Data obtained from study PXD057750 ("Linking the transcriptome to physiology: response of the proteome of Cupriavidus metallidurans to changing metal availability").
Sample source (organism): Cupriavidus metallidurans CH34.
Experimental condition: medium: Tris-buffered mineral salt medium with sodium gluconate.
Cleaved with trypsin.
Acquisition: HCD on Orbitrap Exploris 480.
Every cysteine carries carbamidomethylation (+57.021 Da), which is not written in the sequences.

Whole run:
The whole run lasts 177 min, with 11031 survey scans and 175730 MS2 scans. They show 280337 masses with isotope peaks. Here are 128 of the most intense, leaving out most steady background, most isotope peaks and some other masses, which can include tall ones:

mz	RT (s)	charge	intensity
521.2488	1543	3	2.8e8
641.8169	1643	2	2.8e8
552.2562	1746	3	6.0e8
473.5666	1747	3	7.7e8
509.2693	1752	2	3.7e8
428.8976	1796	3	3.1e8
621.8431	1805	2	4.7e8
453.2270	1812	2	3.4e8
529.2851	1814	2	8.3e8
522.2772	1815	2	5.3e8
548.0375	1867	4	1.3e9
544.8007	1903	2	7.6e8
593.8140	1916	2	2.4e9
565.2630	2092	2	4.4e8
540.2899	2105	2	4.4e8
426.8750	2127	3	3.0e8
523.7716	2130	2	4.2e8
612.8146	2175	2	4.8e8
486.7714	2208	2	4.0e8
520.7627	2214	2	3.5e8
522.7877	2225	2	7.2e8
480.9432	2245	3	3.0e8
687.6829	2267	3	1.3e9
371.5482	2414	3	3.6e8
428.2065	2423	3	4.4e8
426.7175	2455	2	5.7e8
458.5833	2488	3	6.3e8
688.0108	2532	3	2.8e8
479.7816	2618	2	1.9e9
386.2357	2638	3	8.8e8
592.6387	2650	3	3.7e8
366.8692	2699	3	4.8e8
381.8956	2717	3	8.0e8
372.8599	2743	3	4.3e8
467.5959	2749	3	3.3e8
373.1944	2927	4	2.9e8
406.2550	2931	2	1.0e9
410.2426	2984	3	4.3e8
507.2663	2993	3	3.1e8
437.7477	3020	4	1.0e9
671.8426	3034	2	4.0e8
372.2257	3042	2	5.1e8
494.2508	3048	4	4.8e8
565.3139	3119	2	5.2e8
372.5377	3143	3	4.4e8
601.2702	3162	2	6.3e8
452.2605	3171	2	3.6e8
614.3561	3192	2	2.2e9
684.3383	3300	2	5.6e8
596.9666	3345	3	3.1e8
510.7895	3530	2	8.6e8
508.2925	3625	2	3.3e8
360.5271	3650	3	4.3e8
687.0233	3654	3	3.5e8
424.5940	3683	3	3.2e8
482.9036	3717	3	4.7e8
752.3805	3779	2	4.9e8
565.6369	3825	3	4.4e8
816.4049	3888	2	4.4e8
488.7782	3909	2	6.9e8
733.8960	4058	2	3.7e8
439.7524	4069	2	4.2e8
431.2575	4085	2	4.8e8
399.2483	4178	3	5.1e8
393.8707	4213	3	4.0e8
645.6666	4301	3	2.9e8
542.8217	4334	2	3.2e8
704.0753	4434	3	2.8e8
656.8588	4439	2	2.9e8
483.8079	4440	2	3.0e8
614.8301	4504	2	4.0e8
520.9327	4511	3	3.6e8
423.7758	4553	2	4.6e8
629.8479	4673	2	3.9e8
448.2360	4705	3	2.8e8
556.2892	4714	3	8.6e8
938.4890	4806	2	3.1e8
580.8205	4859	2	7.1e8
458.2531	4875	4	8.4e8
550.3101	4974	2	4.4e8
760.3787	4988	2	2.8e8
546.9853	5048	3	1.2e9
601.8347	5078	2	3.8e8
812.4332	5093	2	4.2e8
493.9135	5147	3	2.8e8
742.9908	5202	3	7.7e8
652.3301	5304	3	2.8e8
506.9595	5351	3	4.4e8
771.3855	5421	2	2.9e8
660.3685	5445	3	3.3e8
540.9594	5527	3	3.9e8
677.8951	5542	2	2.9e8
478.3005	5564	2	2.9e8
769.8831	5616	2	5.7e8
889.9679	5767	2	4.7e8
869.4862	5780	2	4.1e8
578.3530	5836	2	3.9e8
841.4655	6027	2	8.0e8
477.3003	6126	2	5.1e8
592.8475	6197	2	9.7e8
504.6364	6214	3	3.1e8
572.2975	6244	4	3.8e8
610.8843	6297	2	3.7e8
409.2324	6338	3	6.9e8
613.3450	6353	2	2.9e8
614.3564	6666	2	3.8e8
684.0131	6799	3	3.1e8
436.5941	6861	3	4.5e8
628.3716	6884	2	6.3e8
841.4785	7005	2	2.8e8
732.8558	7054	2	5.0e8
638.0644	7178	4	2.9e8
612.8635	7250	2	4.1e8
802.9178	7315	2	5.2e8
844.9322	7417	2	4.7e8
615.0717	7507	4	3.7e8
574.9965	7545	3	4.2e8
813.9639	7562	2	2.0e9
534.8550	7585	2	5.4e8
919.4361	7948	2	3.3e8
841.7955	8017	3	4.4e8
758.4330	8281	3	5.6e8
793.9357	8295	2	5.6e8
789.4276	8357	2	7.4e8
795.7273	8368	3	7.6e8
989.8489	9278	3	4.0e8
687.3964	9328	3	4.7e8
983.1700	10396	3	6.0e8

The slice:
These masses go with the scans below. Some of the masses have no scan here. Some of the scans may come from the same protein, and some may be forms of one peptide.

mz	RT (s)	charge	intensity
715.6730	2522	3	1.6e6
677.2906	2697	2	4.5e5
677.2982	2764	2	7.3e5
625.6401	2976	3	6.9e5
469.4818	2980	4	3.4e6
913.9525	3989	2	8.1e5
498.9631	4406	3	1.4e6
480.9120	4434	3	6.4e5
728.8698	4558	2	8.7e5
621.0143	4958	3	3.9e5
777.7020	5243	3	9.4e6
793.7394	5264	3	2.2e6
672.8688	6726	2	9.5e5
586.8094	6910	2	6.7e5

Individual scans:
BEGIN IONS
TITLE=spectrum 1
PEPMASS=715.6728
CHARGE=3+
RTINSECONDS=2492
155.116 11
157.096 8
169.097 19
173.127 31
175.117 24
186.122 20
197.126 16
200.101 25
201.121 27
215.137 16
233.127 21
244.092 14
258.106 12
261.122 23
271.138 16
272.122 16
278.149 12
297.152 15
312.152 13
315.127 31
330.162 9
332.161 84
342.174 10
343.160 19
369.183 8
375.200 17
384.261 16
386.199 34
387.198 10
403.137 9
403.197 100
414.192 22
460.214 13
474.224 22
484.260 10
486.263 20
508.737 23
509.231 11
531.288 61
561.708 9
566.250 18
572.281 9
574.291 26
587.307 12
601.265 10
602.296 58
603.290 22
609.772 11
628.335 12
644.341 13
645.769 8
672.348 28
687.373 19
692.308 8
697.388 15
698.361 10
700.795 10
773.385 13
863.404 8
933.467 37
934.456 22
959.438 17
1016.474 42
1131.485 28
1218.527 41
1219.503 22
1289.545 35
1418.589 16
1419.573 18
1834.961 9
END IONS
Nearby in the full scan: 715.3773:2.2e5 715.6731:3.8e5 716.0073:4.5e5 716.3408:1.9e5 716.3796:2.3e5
Explained peaks: {"175.117": "y1", "484.260": "y4", "672.348": "y6", "773.385": "y7", "387.198": "y7++", "959.438": "y9", "1016.474": "y10", "508.737": "y10++", "1131.485": "y11", "566.250": "y11++", "1218.527": "y12", "609.772": "y12++", "1289.545": "y13", "1418.589": "y14", "258.106": "b3", "315.127": "b4", "414.192": "b5", "628.335": "b7", "601.265": "y12-NH3++", "700.795": "y14-H2O++", "386.199": "a5", "244.092": "ADG internal", "272.122": "DGV internal", "312.152": "TVE-H2O internal", "330.162": "TVE internal", "343.160": "ADGV internal"}
Suggested sequence: AADGVITVEASN[Deamidated]GGETTSHTAR (0.99)

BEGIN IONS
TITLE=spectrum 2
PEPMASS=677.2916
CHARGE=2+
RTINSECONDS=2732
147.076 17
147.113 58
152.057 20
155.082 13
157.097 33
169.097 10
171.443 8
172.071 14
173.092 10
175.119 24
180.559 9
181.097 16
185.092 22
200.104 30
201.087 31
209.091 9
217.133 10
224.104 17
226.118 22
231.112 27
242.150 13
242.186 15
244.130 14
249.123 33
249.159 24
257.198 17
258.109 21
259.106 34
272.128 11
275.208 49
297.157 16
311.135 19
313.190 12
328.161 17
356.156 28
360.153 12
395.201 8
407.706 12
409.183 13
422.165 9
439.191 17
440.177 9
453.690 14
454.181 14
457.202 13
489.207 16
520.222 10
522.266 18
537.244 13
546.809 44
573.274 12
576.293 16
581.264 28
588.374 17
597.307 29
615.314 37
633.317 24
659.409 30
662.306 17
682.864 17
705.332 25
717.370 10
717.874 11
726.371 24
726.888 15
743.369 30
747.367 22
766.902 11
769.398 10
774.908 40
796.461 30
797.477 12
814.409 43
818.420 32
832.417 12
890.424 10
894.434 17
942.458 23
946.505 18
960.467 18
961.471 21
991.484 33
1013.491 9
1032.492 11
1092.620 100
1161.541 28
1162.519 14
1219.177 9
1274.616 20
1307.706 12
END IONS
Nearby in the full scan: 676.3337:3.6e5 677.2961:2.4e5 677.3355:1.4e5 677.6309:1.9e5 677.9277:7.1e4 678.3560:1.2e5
Explained peaks: {"175.119": "y1", "633.317": "y5", "747.367": "y7", "894.434": "y8", "991.484": "y9", "615.314": "y5-H2O"}
Suggested sequence: SDCPFGGEVTER (0.90)

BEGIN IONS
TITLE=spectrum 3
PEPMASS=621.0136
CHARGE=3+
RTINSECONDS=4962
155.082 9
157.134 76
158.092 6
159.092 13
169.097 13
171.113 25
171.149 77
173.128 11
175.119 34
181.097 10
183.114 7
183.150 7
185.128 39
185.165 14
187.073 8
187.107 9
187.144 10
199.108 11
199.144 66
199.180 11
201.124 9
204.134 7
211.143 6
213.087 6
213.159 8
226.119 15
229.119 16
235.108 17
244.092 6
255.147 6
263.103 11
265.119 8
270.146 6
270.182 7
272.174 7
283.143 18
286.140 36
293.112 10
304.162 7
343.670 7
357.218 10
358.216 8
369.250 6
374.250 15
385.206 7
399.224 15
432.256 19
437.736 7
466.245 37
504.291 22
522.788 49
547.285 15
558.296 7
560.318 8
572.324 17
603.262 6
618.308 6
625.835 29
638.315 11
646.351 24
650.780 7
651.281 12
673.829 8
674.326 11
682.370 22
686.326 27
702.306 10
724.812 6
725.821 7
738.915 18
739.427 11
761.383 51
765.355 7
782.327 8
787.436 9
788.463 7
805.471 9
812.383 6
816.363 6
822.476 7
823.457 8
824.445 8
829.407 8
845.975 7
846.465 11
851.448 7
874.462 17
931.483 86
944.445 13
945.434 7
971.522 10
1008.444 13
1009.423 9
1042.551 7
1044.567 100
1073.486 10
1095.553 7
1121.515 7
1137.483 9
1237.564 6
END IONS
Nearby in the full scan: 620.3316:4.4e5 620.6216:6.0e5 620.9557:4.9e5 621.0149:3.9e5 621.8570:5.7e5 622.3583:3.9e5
Explained peaks: {"175.119": "y1", "272.174": "y2", "504.291": "y9++", "625.835": "y12++", "682.370": "y13++", "738.915": "y14++", "788.463": "y15++", "845.975": "y16++", "171.113": "b2", "286.140": "b3", "385.206": "b4", "739.427": "b8", "158.092": "y1-NH3", "255.147": "y2-NH3", "805.471": "y7-NH3"}
Suggested sequence: VADVLLGADANPLPSRPR (0.99)

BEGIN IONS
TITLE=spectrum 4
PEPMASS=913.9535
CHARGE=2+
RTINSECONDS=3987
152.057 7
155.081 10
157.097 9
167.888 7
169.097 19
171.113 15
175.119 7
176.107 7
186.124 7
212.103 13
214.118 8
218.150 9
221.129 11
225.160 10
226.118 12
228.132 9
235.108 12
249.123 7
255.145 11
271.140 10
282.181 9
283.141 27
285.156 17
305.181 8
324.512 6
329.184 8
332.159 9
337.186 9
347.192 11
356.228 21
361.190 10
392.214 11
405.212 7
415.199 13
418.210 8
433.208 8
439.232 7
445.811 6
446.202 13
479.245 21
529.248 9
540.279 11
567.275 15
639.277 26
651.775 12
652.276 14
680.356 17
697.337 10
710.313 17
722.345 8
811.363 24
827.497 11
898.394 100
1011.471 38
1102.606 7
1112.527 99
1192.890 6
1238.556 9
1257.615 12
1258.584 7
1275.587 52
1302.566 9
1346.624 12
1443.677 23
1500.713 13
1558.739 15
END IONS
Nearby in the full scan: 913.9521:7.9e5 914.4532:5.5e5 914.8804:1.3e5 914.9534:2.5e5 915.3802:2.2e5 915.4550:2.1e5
Explained peaks: {"218.150": "y2", "305.181": "y3", "392.214": "y4", "479.245": "y5", "639.277": "y6", "710.313": "y7", "811.363": "y8", "898.394": "y9", "1011.471": "y10", "1112.527": "y11", "1275.587": "y12", "1346.624": "y13", "1443.677": "y14", "722.345": "y14++", "171.113": "b2", "155.081": "GP internal", "157.097": "GV internal", "169.097": "PA internal", "212.103": "GGP internal", "214.118": "GVG internal", "226.118": "GPA internal", "235.108": "AY internal", "271.140": "GVGG internal", "283.141": "GGPA internal", "332.159": "PAY internal", "433.208": "PAYT internal"}
Suggested sequence: LGVGGPAYTISTACSSSAK (0.99)

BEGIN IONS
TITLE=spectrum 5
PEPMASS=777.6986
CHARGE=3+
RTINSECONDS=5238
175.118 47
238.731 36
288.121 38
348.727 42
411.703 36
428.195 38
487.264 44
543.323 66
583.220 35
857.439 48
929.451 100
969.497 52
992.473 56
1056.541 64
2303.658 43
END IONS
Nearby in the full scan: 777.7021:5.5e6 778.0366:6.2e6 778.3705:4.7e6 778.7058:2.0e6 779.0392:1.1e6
Explained peaks: {"175.118": "y1", "487.264": "y5", "857.439": "y8", "1056.541": "y10", "929.451": "y16++", "288.121": "b3"}
Suggested sequence: EGTWPEQFHYAQQELGSPAR (0.90)

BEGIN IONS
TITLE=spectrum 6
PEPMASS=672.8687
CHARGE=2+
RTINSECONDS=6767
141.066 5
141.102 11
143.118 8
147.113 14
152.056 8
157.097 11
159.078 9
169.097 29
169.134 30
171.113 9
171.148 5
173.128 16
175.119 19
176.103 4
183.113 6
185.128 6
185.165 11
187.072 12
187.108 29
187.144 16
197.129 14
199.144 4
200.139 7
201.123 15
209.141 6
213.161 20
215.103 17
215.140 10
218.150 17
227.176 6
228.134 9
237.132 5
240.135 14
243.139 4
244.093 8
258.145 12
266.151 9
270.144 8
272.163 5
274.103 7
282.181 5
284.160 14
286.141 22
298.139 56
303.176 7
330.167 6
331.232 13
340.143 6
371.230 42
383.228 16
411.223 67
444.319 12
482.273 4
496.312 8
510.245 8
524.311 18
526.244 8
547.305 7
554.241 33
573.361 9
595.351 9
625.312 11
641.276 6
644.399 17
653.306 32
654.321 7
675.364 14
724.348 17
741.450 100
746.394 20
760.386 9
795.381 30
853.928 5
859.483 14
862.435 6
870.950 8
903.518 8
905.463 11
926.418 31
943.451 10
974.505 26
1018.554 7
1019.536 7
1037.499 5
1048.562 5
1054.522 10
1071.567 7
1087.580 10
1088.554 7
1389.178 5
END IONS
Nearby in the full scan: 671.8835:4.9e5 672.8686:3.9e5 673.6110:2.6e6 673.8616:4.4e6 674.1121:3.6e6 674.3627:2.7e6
Explained peaks: {"175.119": "y1", "303.176": "y2", "547.305": "y4", "675.364": "y5", "746.394": "y6", "859.483": "y7", "974.505": "y8", "1087.580": "y9", "157.097": "b2", "258.145": "b3", "371.230": "b4", "240.135": "b3-H2O"}
Suggested sequence: GVTLDLAQMIQR (0.99)
Likely co-fragmented peptide: DVAMHVAAMKPVSLSADQVPAELIAK, 4+, precursor 673.61. Ions: y1 147.113, b2 215.103, y2 218.150, b3 286.141, y3 331.232, y4 444.319, b5 554.241, y5 573.361, y6 644.399, b6 653.306, b7 724.348, y7 741.450, b8 795.381, b9 926.418, b10 1054.522

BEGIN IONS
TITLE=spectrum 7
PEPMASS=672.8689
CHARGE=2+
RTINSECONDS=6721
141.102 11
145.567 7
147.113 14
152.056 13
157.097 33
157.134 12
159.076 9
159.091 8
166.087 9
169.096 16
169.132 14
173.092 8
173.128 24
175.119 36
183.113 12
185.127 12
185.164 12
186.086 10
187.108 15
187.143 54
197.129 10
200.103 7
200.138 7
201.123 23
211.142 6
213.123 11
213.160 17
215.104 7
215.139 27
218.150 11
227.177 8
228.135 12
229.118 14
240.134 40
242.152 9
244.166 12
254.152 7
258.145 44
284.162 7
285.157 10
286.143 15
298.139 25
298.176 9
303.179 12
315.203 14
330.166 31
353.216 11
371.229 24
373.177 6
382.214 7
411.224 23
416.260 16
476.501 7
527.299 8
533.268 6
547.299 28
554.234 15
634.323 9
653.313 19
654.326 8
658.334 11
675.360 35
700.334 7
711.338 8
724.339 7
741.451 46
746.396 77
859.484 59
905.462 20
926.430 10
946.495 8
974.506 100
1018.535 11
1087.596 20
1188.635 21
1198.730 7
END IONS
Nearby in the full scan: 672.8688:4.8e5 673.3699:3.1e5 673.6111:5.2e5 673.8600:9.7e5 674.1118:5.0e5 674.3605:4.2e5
The same precursor as scan 6. Recurring here: that scan's y1, y2, y4, y5, y6, y7, y8 and y9.
Explained peaks: {"175.119": "y1", "303.179": "y2", "416.260": "y3", "547.299": "y4", "675.360": "y5", "746.396": "y6", "859.484": "y7", "974.506": "y8", "1087.596": "y9", "1188.635": "y10", "157.097": "b2", "258.145": "b3", "371.229": "b4", "658.334": "y5-NH3", "240.134": "b3-H2O", "353.216": "b4-H2O", "157.134": "LA-CO internal", "173.128": "VT-CO internal", "183.113": "VT-H2O internal", "185.127": "LA internal", "187.143": "TL-CO internal", "197.129": "TL-H2O internal", "200.103": "AQ internal", "201.123": "VT internal", "215.139": "TL internal", "229.118": "LD internal", "242.152": "IQ internal", "330.166": "TLD internal"}
Suggested sequence: GVTLDLAQMIQR (0.99)

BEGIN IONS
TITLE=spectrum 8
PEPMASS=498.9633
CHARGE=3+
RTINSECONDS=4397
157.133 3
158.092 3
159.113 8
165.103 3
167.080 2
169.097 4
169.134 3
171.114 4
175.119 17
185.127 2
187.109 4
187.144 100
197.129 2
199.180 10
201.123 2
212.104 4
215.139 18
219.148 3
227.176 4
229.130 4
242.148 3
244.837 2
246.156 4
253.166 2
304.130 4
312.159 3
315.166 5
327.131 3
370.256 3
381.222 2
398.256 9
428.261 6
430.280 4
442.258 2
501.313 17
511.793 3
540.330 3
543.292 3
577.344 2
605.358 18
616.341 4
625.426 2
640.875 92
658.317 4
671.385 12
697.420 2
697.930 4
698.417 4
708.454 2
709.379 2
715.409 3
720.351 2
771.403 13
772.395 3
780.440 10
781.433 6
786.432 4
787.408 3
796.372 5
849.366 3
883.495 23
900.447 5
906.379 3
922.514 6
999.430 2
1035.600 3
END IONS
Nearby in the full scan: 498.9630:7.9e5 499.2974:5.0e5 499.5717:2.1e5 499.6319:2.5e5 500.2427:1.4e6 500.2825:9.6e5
Explained peaks: {"175.119": "y1", "246.156": "y2", "430.280": "y4", "501.313": "y5", "616.341": "y6", "715.409": "y7", "883.495": "y9", "442.258": "y9++", "605.358": "y12++", "640.875": "y13++", "697.420": "y14++", "215.139": "b2", "158.092": "y1-NH3", "229.130": "y2-NH3", "511.793": "y10-NH3++", "197.129": "b2-H2O", "187.144": "a2", "157.133": "LA-CO internal", "169.097": "PA internal", "171.114": "GL internal", "185.127": "LA internal", "242.148": "LAG internal"}
Suggested sequence: TLAGLRPAVDAAIAR (0.99)

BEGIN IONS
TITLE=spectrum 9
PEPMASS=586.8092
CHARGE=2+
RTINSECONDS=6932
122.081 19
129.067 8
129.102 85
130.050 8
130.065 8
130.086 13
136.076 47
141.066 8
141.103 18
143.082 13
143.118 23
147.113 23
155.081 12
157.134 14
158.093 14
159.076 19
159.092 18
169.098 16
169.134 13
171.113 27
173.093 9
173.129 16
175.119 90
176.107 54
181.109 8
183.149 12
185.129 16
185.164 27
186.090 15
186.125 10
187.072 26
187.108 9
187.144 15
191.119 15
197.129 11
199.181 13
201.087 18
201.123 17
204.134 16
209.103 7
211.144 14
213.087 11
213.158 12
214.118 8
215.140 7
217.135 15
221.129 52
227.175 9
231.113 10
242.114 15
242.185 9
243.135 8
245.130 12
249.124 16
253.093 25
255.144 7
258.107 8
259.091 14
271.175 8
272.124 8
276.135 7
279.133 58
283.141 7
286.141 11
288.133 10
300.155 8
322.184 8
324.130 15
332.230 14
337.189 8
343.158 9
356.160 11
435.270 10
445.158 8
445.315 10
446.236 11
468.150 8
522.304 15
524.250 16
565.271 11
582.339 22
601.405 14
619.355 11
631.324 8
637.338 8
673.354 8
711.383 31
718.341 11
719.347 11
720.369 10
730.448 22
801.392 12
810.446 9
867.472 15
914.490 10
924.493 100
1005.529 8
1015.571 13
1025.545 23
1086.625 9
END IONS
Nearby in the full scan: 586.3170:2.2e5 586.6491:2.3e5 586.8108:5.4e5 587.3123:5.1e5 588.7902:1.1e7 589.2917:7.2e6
Explained peaks: {"175.119": "y1", "322.184": "y2", "435.270": "y3", "582.339": "y4", "711.383": "y5", "810.446": "y6", "867.472": "y7", "924.493": "y8", "1025.545": "y9", "249.124": "b2", "158.093": "y1-NH3", "231.113": "b2-H2O", "288.133": "b3-H2O", "221.129": "a2", "214.118": "GGV internal", "286.141": "GVE internal", "343.158": "GGVE internal"}
Suggested sequence: FTGGVEFLFR (0.99)

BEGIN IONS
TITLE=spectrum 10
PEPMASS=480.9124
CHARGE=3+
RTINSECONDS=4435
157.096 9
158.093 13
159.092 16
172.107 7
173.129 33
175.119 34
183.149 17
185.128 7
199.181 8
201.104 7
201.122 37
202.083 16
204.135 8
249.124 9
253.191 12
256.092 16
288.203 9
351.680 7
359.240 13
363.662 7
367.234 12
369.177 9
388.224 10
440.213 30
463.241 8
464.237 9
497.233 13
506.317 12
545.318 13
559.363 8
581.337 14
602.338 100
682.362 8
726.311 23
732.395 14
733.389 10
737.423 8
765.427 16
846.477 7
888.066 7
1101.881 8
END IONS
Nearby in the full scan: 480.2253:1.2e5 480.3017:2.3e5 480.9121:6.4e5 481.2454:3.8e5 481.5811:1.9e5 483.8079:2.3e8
Explained peaks: -
Suggested sequence: not identified

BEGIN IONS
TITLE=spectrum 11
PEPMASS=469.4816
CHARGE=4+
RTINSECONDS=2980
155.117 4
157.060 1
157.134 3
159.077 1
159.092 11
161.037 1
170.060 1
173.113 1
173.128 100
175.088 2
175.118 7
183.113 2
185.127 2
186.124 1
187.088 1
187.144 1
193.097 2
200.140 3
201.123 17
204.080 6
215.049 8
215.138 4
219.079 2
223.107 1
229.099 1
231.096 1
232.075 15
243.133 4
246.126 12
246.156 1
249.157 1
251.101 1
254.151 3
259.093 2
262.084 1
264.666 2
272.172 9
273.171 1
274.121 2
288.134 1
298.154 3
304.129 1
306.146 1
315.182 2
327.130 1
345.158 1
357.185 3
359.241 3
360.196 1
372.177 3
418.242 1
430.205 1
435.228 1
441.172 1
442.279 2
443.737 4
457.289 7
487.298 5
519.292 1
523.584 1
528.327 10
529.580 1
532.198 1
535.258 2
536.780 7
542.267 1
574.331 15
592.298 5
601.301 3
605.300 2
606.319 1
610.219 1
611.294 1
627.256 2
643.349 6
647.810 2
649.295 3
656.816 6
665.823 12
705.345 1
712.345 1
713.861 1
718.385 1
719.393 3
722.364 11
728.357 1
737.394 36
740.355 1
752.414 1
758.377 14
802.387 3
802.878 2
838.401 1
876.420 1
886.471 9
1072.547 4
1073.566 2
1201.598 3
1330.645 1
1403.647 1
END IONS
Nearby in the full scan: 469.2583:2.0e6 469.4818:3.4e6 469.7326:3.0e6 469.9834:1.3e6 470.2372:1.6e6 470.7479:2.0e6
Explained peaks: {"175.118": "y1", "272.172": "y2", "457.289": "y4", "528.327": "y5", "264.666": "y5++", "643.349": "y6", "758.377": "y7", "886.471": "y8", "443.737": "y8++", "1072.547": "y9", "536.780": "y9++", "1201.598": "y10", "601.301": "y10++", "1330.645": "y11", "665.823": "y11++", "722.364": "y12++", "201.123": "b2", "802.387": "b14++", "535.258": "b14+++", "435.228": "y8-NH3++", "592.298": "y10-H2O++", "656.816": "y11-H2O++", "713.861": "y12-NH3++", "183.113": "b2-H2O", "254.151": "b3-H2O", "173.128": "a2", "186.124": "GK internal", "204.080": "AC-CO internal", "215.138": "IE-CO internal", "231.096": "EE-CO internal", "232.075": "AC internal", "243.133": "IE internal", "246.126": "CI-CO internal", "259.093": "EE internal", "274.121": "CI internal", "315.182": "WK internal", "345.158": "ACI internal", "372.177": "IEE internal", "430.205": "WKD internal", "159.092": "imm(W)"}
Suggested sequence: TVACIEEWKDDAGKPR (0.99)
Likely co-fragmented peptide: SIYSQLAR, 2+, precursor 469.26. Ions: y2 246.156, y3 359.241, y4 487.298, y5 574.331, y6 737.394

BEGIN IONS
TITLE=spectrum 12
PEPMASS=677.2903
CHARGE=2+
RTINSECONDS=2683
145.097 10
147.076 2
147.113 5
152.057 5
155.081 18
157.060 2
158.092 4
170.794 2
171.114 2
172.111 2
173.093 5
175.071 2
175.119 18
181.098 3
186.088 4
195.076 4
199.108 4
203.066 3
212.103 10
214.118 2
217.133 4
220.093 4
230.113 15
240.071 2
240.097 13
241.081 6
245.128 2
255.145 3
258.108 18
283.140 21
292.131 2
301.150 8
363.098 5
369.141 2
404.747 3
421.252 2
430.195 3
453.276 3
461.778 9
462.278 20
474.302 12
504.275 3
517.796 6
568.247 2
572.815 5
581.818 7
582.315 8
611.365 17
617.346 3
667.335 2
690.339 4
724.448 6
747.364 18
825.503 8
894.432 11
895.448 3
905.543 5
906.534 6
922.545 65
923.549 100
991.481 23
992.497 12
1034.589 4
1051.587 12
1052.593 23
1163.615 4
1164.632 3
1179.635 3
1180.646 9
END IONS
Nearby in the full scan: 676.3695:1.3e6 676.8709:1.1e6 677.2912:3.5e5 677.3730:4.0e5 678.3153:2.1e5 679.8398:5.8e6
The same precursor as scan 2. Shared peaks include scan 2's y1, y7, y8 and y9.
Explained peaks: {"175.119": "y1", "504.275": "y4", "690.339": "y6", "747.364": "y7", "894.432": "y8", "991.481": "y9", "203.066": "b2", "363.098": "b3", "158.092": "y1-NH3", "175.071": "a2"}
Suggested sequence: SDCPFGGEVTER (0.90)
Likely co-fragmented peptide: ATQEPTLHSVIR, 2+, precursor 676.37. Ions: b2 173.093, b3 301.150, b4 430.195, y4 474.302, y5 611.365, y6 724.448, y8 922.545, y9 1051.587

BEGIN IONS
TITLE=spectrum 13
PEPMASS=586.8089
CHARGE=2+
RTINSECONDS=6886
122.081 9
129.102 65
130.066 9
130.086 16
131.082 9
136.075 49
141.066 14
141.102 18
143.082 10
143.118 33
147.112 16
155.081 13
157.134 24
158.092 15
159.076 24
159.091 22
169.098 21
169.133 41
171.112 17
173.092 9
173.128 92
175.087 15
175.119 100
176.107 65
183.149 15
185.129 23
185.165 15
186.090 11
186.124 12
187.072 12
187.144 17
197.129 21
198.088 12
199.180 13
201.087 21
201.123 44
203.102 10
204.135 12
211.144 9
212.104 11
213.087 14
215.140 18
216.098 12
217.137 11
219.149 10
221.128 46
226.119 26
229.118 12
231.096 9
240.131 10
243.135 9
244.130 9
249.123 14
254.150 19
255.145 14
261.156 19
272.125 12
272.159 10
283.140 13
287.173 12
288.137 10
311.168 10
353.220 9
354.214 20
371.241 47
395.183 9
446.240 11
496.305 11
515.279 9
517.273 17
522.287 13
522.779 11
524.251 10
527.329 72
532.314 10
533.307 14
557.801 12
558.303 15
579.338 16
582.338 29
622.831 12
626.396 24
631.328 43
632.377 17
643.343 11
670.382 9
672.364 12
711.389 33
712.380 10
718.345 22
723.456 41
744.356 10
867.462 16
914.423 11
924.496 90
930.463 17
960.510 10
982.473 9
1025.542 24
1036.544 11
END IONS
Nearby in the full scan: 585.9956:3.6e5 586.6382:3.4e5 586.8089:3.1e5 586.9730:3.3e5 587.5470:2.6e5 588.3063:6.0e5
The same precursor as scan 9. Shared peaks include that scan's b2, y1, y4, y5, y7, y8 and y9.
Explained peaks: {"175.119": "y1", "582.338": "y4", "711.389": "y5", "867.462": "y7", "924.496": "y8", "1025.542": "y9", "249.123": "b2", "158.092": "y1-NH3", "288.137": "b3-H2O", "221.128": "a2"}
Suggested sequence: FTGGVEFLFR (0.99)

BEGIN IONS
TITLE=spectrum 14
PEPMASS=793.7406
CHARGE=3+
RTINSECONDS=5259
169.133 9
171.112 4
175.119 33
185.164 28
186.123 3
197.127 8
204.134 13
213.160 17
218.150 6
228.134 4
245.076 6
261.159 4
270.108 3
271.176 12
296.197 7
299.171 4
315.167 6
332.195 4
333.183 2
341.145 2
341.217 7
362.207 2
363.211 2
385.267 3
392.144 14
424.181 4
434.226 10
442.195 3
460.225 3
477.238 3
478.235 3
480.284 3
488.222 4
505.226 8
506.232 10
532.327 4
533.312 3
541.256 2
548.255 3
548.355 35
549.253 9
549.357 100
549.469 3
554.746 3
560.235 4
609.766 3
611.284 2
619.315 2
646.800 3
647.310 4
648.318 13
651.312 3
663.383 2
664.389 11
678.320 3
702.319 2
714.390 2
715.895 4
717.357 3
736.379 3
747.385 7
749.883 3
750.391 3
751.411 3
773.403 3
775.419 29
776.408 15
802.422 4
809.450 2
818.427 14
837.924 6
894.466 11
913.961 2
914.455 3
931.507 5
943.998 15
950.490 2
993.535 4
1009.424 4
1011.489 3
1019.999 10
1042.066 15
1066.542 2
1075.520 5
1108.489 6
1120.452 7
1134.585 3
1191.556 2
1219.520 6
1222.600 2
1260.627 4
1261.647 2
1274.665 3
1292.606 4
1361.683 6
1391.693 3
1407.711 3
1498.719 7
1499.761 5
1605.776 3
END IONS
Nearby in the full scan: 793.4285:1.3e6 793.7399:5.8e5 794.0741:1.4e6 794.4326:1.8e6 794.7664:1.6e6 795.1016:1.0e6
Explained peaks: {"204.134": "y2", "333.183": "y3", "434.226": "y4", "549.253": "y5", "648.318": "y6", "747.385": "y7", "818.427": "y8", "931.507": "y9", "1260.627": "y12", "1361.683": "y13", "1498.719": "y14", "749.883": "y14++", "913.961": "y18++", "1019.999": "y20++", "213.160": "b2", "341.217": "b3", "186.123": "y2-H2O", "315.167": "y3-H2O", "1011.489": "y20-NH3++", "1075.520": "y21-NH3++", "185.164": "a2", "270.108": "PDG internal", "341.145": "QPD internal", "442.195": "PDGAT internal", "750.391": "y14++ isotope", "914.455": "y18++ isotope"}
Suggested sequence: IVQPDGATVHTDDVIAVVDTEGK (0.99)

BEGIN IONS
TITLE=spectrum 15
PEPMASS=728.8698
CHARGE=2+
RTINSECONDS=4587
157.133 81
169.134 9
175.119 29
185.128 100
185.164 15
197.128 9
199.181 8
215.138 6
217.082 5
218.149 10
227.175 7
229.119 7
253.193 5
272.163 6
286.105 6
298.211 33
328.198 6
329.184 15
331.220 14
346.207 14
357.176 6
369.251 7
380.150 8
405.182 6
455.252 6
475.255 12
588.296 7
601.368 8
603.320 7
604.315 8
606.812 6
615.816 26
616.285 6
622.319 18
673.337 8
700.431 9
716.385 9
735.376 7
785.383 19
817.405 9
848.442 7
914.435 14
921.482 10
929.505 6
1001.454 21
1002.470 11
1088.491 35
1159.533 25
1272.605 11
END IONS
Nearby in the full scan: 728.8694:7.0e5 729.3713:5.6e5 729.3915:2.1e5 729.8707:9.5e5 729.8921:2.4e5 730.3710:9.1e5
Explained peaks: {"218.149": "y2", "346.207": "y3", "475.255": "y4", "622.319": "y5", "785.383": "y6", "914.435": "y7", "1001.454": "y8", "1088.491": "y9", "1159.533": "y10", "1272.605": "y11", "185.128": "b2", "298.211": "b3", "369.251": "b4", "328.198": "y3-H2O", "329.184": "y3-NH3", "604.315": "y5-H2O", "817.405": "b8-H2O", "157.133": "a2", "199.181": "LL-CO internal", "217.082": "SE internal", "227.175": "LL internal", "272.163": "LAS internal"}
Suggested sequence: ALLASSEYFEQAK (0.99)

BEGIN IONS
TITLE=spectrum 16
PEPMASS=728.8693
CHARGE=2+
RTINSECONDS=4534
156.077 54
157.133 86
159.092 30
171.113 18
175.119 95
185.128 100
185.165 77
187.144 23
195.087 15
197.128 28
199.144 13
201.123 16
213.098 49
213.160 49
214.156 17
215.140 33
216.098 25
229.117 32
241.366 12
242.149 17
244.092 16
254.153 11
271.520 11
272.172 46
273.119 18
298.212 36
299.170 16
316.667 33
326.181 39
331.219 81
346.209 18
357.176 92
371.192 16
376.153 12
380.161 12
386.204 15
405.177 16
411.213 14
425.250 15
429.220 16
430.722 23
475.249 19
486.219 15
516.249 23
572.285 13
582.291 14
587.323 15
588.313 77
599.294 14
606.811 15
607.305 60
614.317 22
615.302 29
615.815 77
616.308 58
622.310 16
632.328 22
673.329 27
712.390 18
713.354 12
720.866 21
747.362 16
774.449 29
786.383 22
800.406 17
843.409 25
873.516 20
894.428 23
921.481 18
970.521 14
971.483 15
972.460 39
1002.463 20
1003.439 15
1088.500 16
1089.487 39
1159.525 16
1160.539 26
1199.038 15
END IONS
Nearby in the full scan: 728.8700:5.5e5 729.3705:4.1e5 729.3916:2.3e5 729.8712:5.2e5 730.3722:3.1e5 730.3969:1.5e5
The same precursor as scan 15. Shared peaks include scan 15's b2, b3, y3, y4, y5, y9 and y10.
Explained peaks: {"346.209": "y3", "475.249": "y4", "622.310": "y5", "1088.500": "y9", "1159.525": "y10", "185.128": "b2", "298.212": "b3", "201.123": "y2-NH3", "157.133": "a2"}
Suggested sequence: ALLASSEYFEQAK (0.90)

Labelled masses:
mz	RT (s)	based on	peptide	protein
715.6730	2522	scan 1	AADGVITVEASN[Deamidated]GGETTSHTAR	lpdA2
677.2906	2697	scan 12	SDCPFGGEVTER	3-oxoacyl-(Acyl-carrier-protein) synthase II (Q1LF22)
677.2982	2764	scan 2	SDCPFGGEVTER	3-oxoacyl-(Acyl-carrier-protein) synthase II (Q1LF22)
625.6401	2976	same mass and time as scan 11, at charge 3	TVACIEEWKDDAGKPR	lpdA2
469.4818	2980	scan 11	TVACIEEWKDDAGKPR	lpdA2
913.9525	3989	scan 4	LGVGGPAYTISTACSSSAK	3-oxoacyl-(Acyl-carrier-protein) synthase II (Q1LF22)
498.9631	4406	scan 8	TLAGLRPAVDAAIAR	3-oxoacyl-(Acyl-carrier-protein) synthase II (Q1LF22)
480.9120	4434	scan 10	unknown	-
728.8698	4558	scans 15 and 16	ALLASSEYFEQAK	lpdA2
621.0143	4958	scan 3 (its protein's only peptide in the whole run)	VADVLLGADANPLPSRPR	Amidase (Q1LM10) (rests on one peptide)
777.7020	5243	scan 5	EGTWPEQFHYAQQELGSPAR	3-oxoacyl-(Acyl-carrier-protein) synthase II (Q1LF22)
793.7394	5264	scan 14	IVQPDGATVHTDDVIAVVDTEGK	lpdA2
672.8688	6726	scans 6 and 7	GVTLDLAQMIQR	lpdA2
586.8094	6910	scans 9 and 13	FTGGVEFLFR	lpdA2

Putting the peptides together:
- Scans 1, 6, 7, 9, 11, 13, 14, 15 and 16: 6 peptides of Dihydrolipoyl dehydrogenase (lpdA2, Q1LFJ3). These scans cover residues 60-82, 150-165, 180-192, 204-215, 223-232 and 249-270 of its 598 residues.
- Scans 2, 4, 5, 8 and 12: 4 peptides of 3-oxoacyl-(Acyl-carrier-protein) synthase II (Rmet_4389, Q1LF22). These scans cover residues 28-39, 79-93, 123-142 and 148-166 of its 396 residues.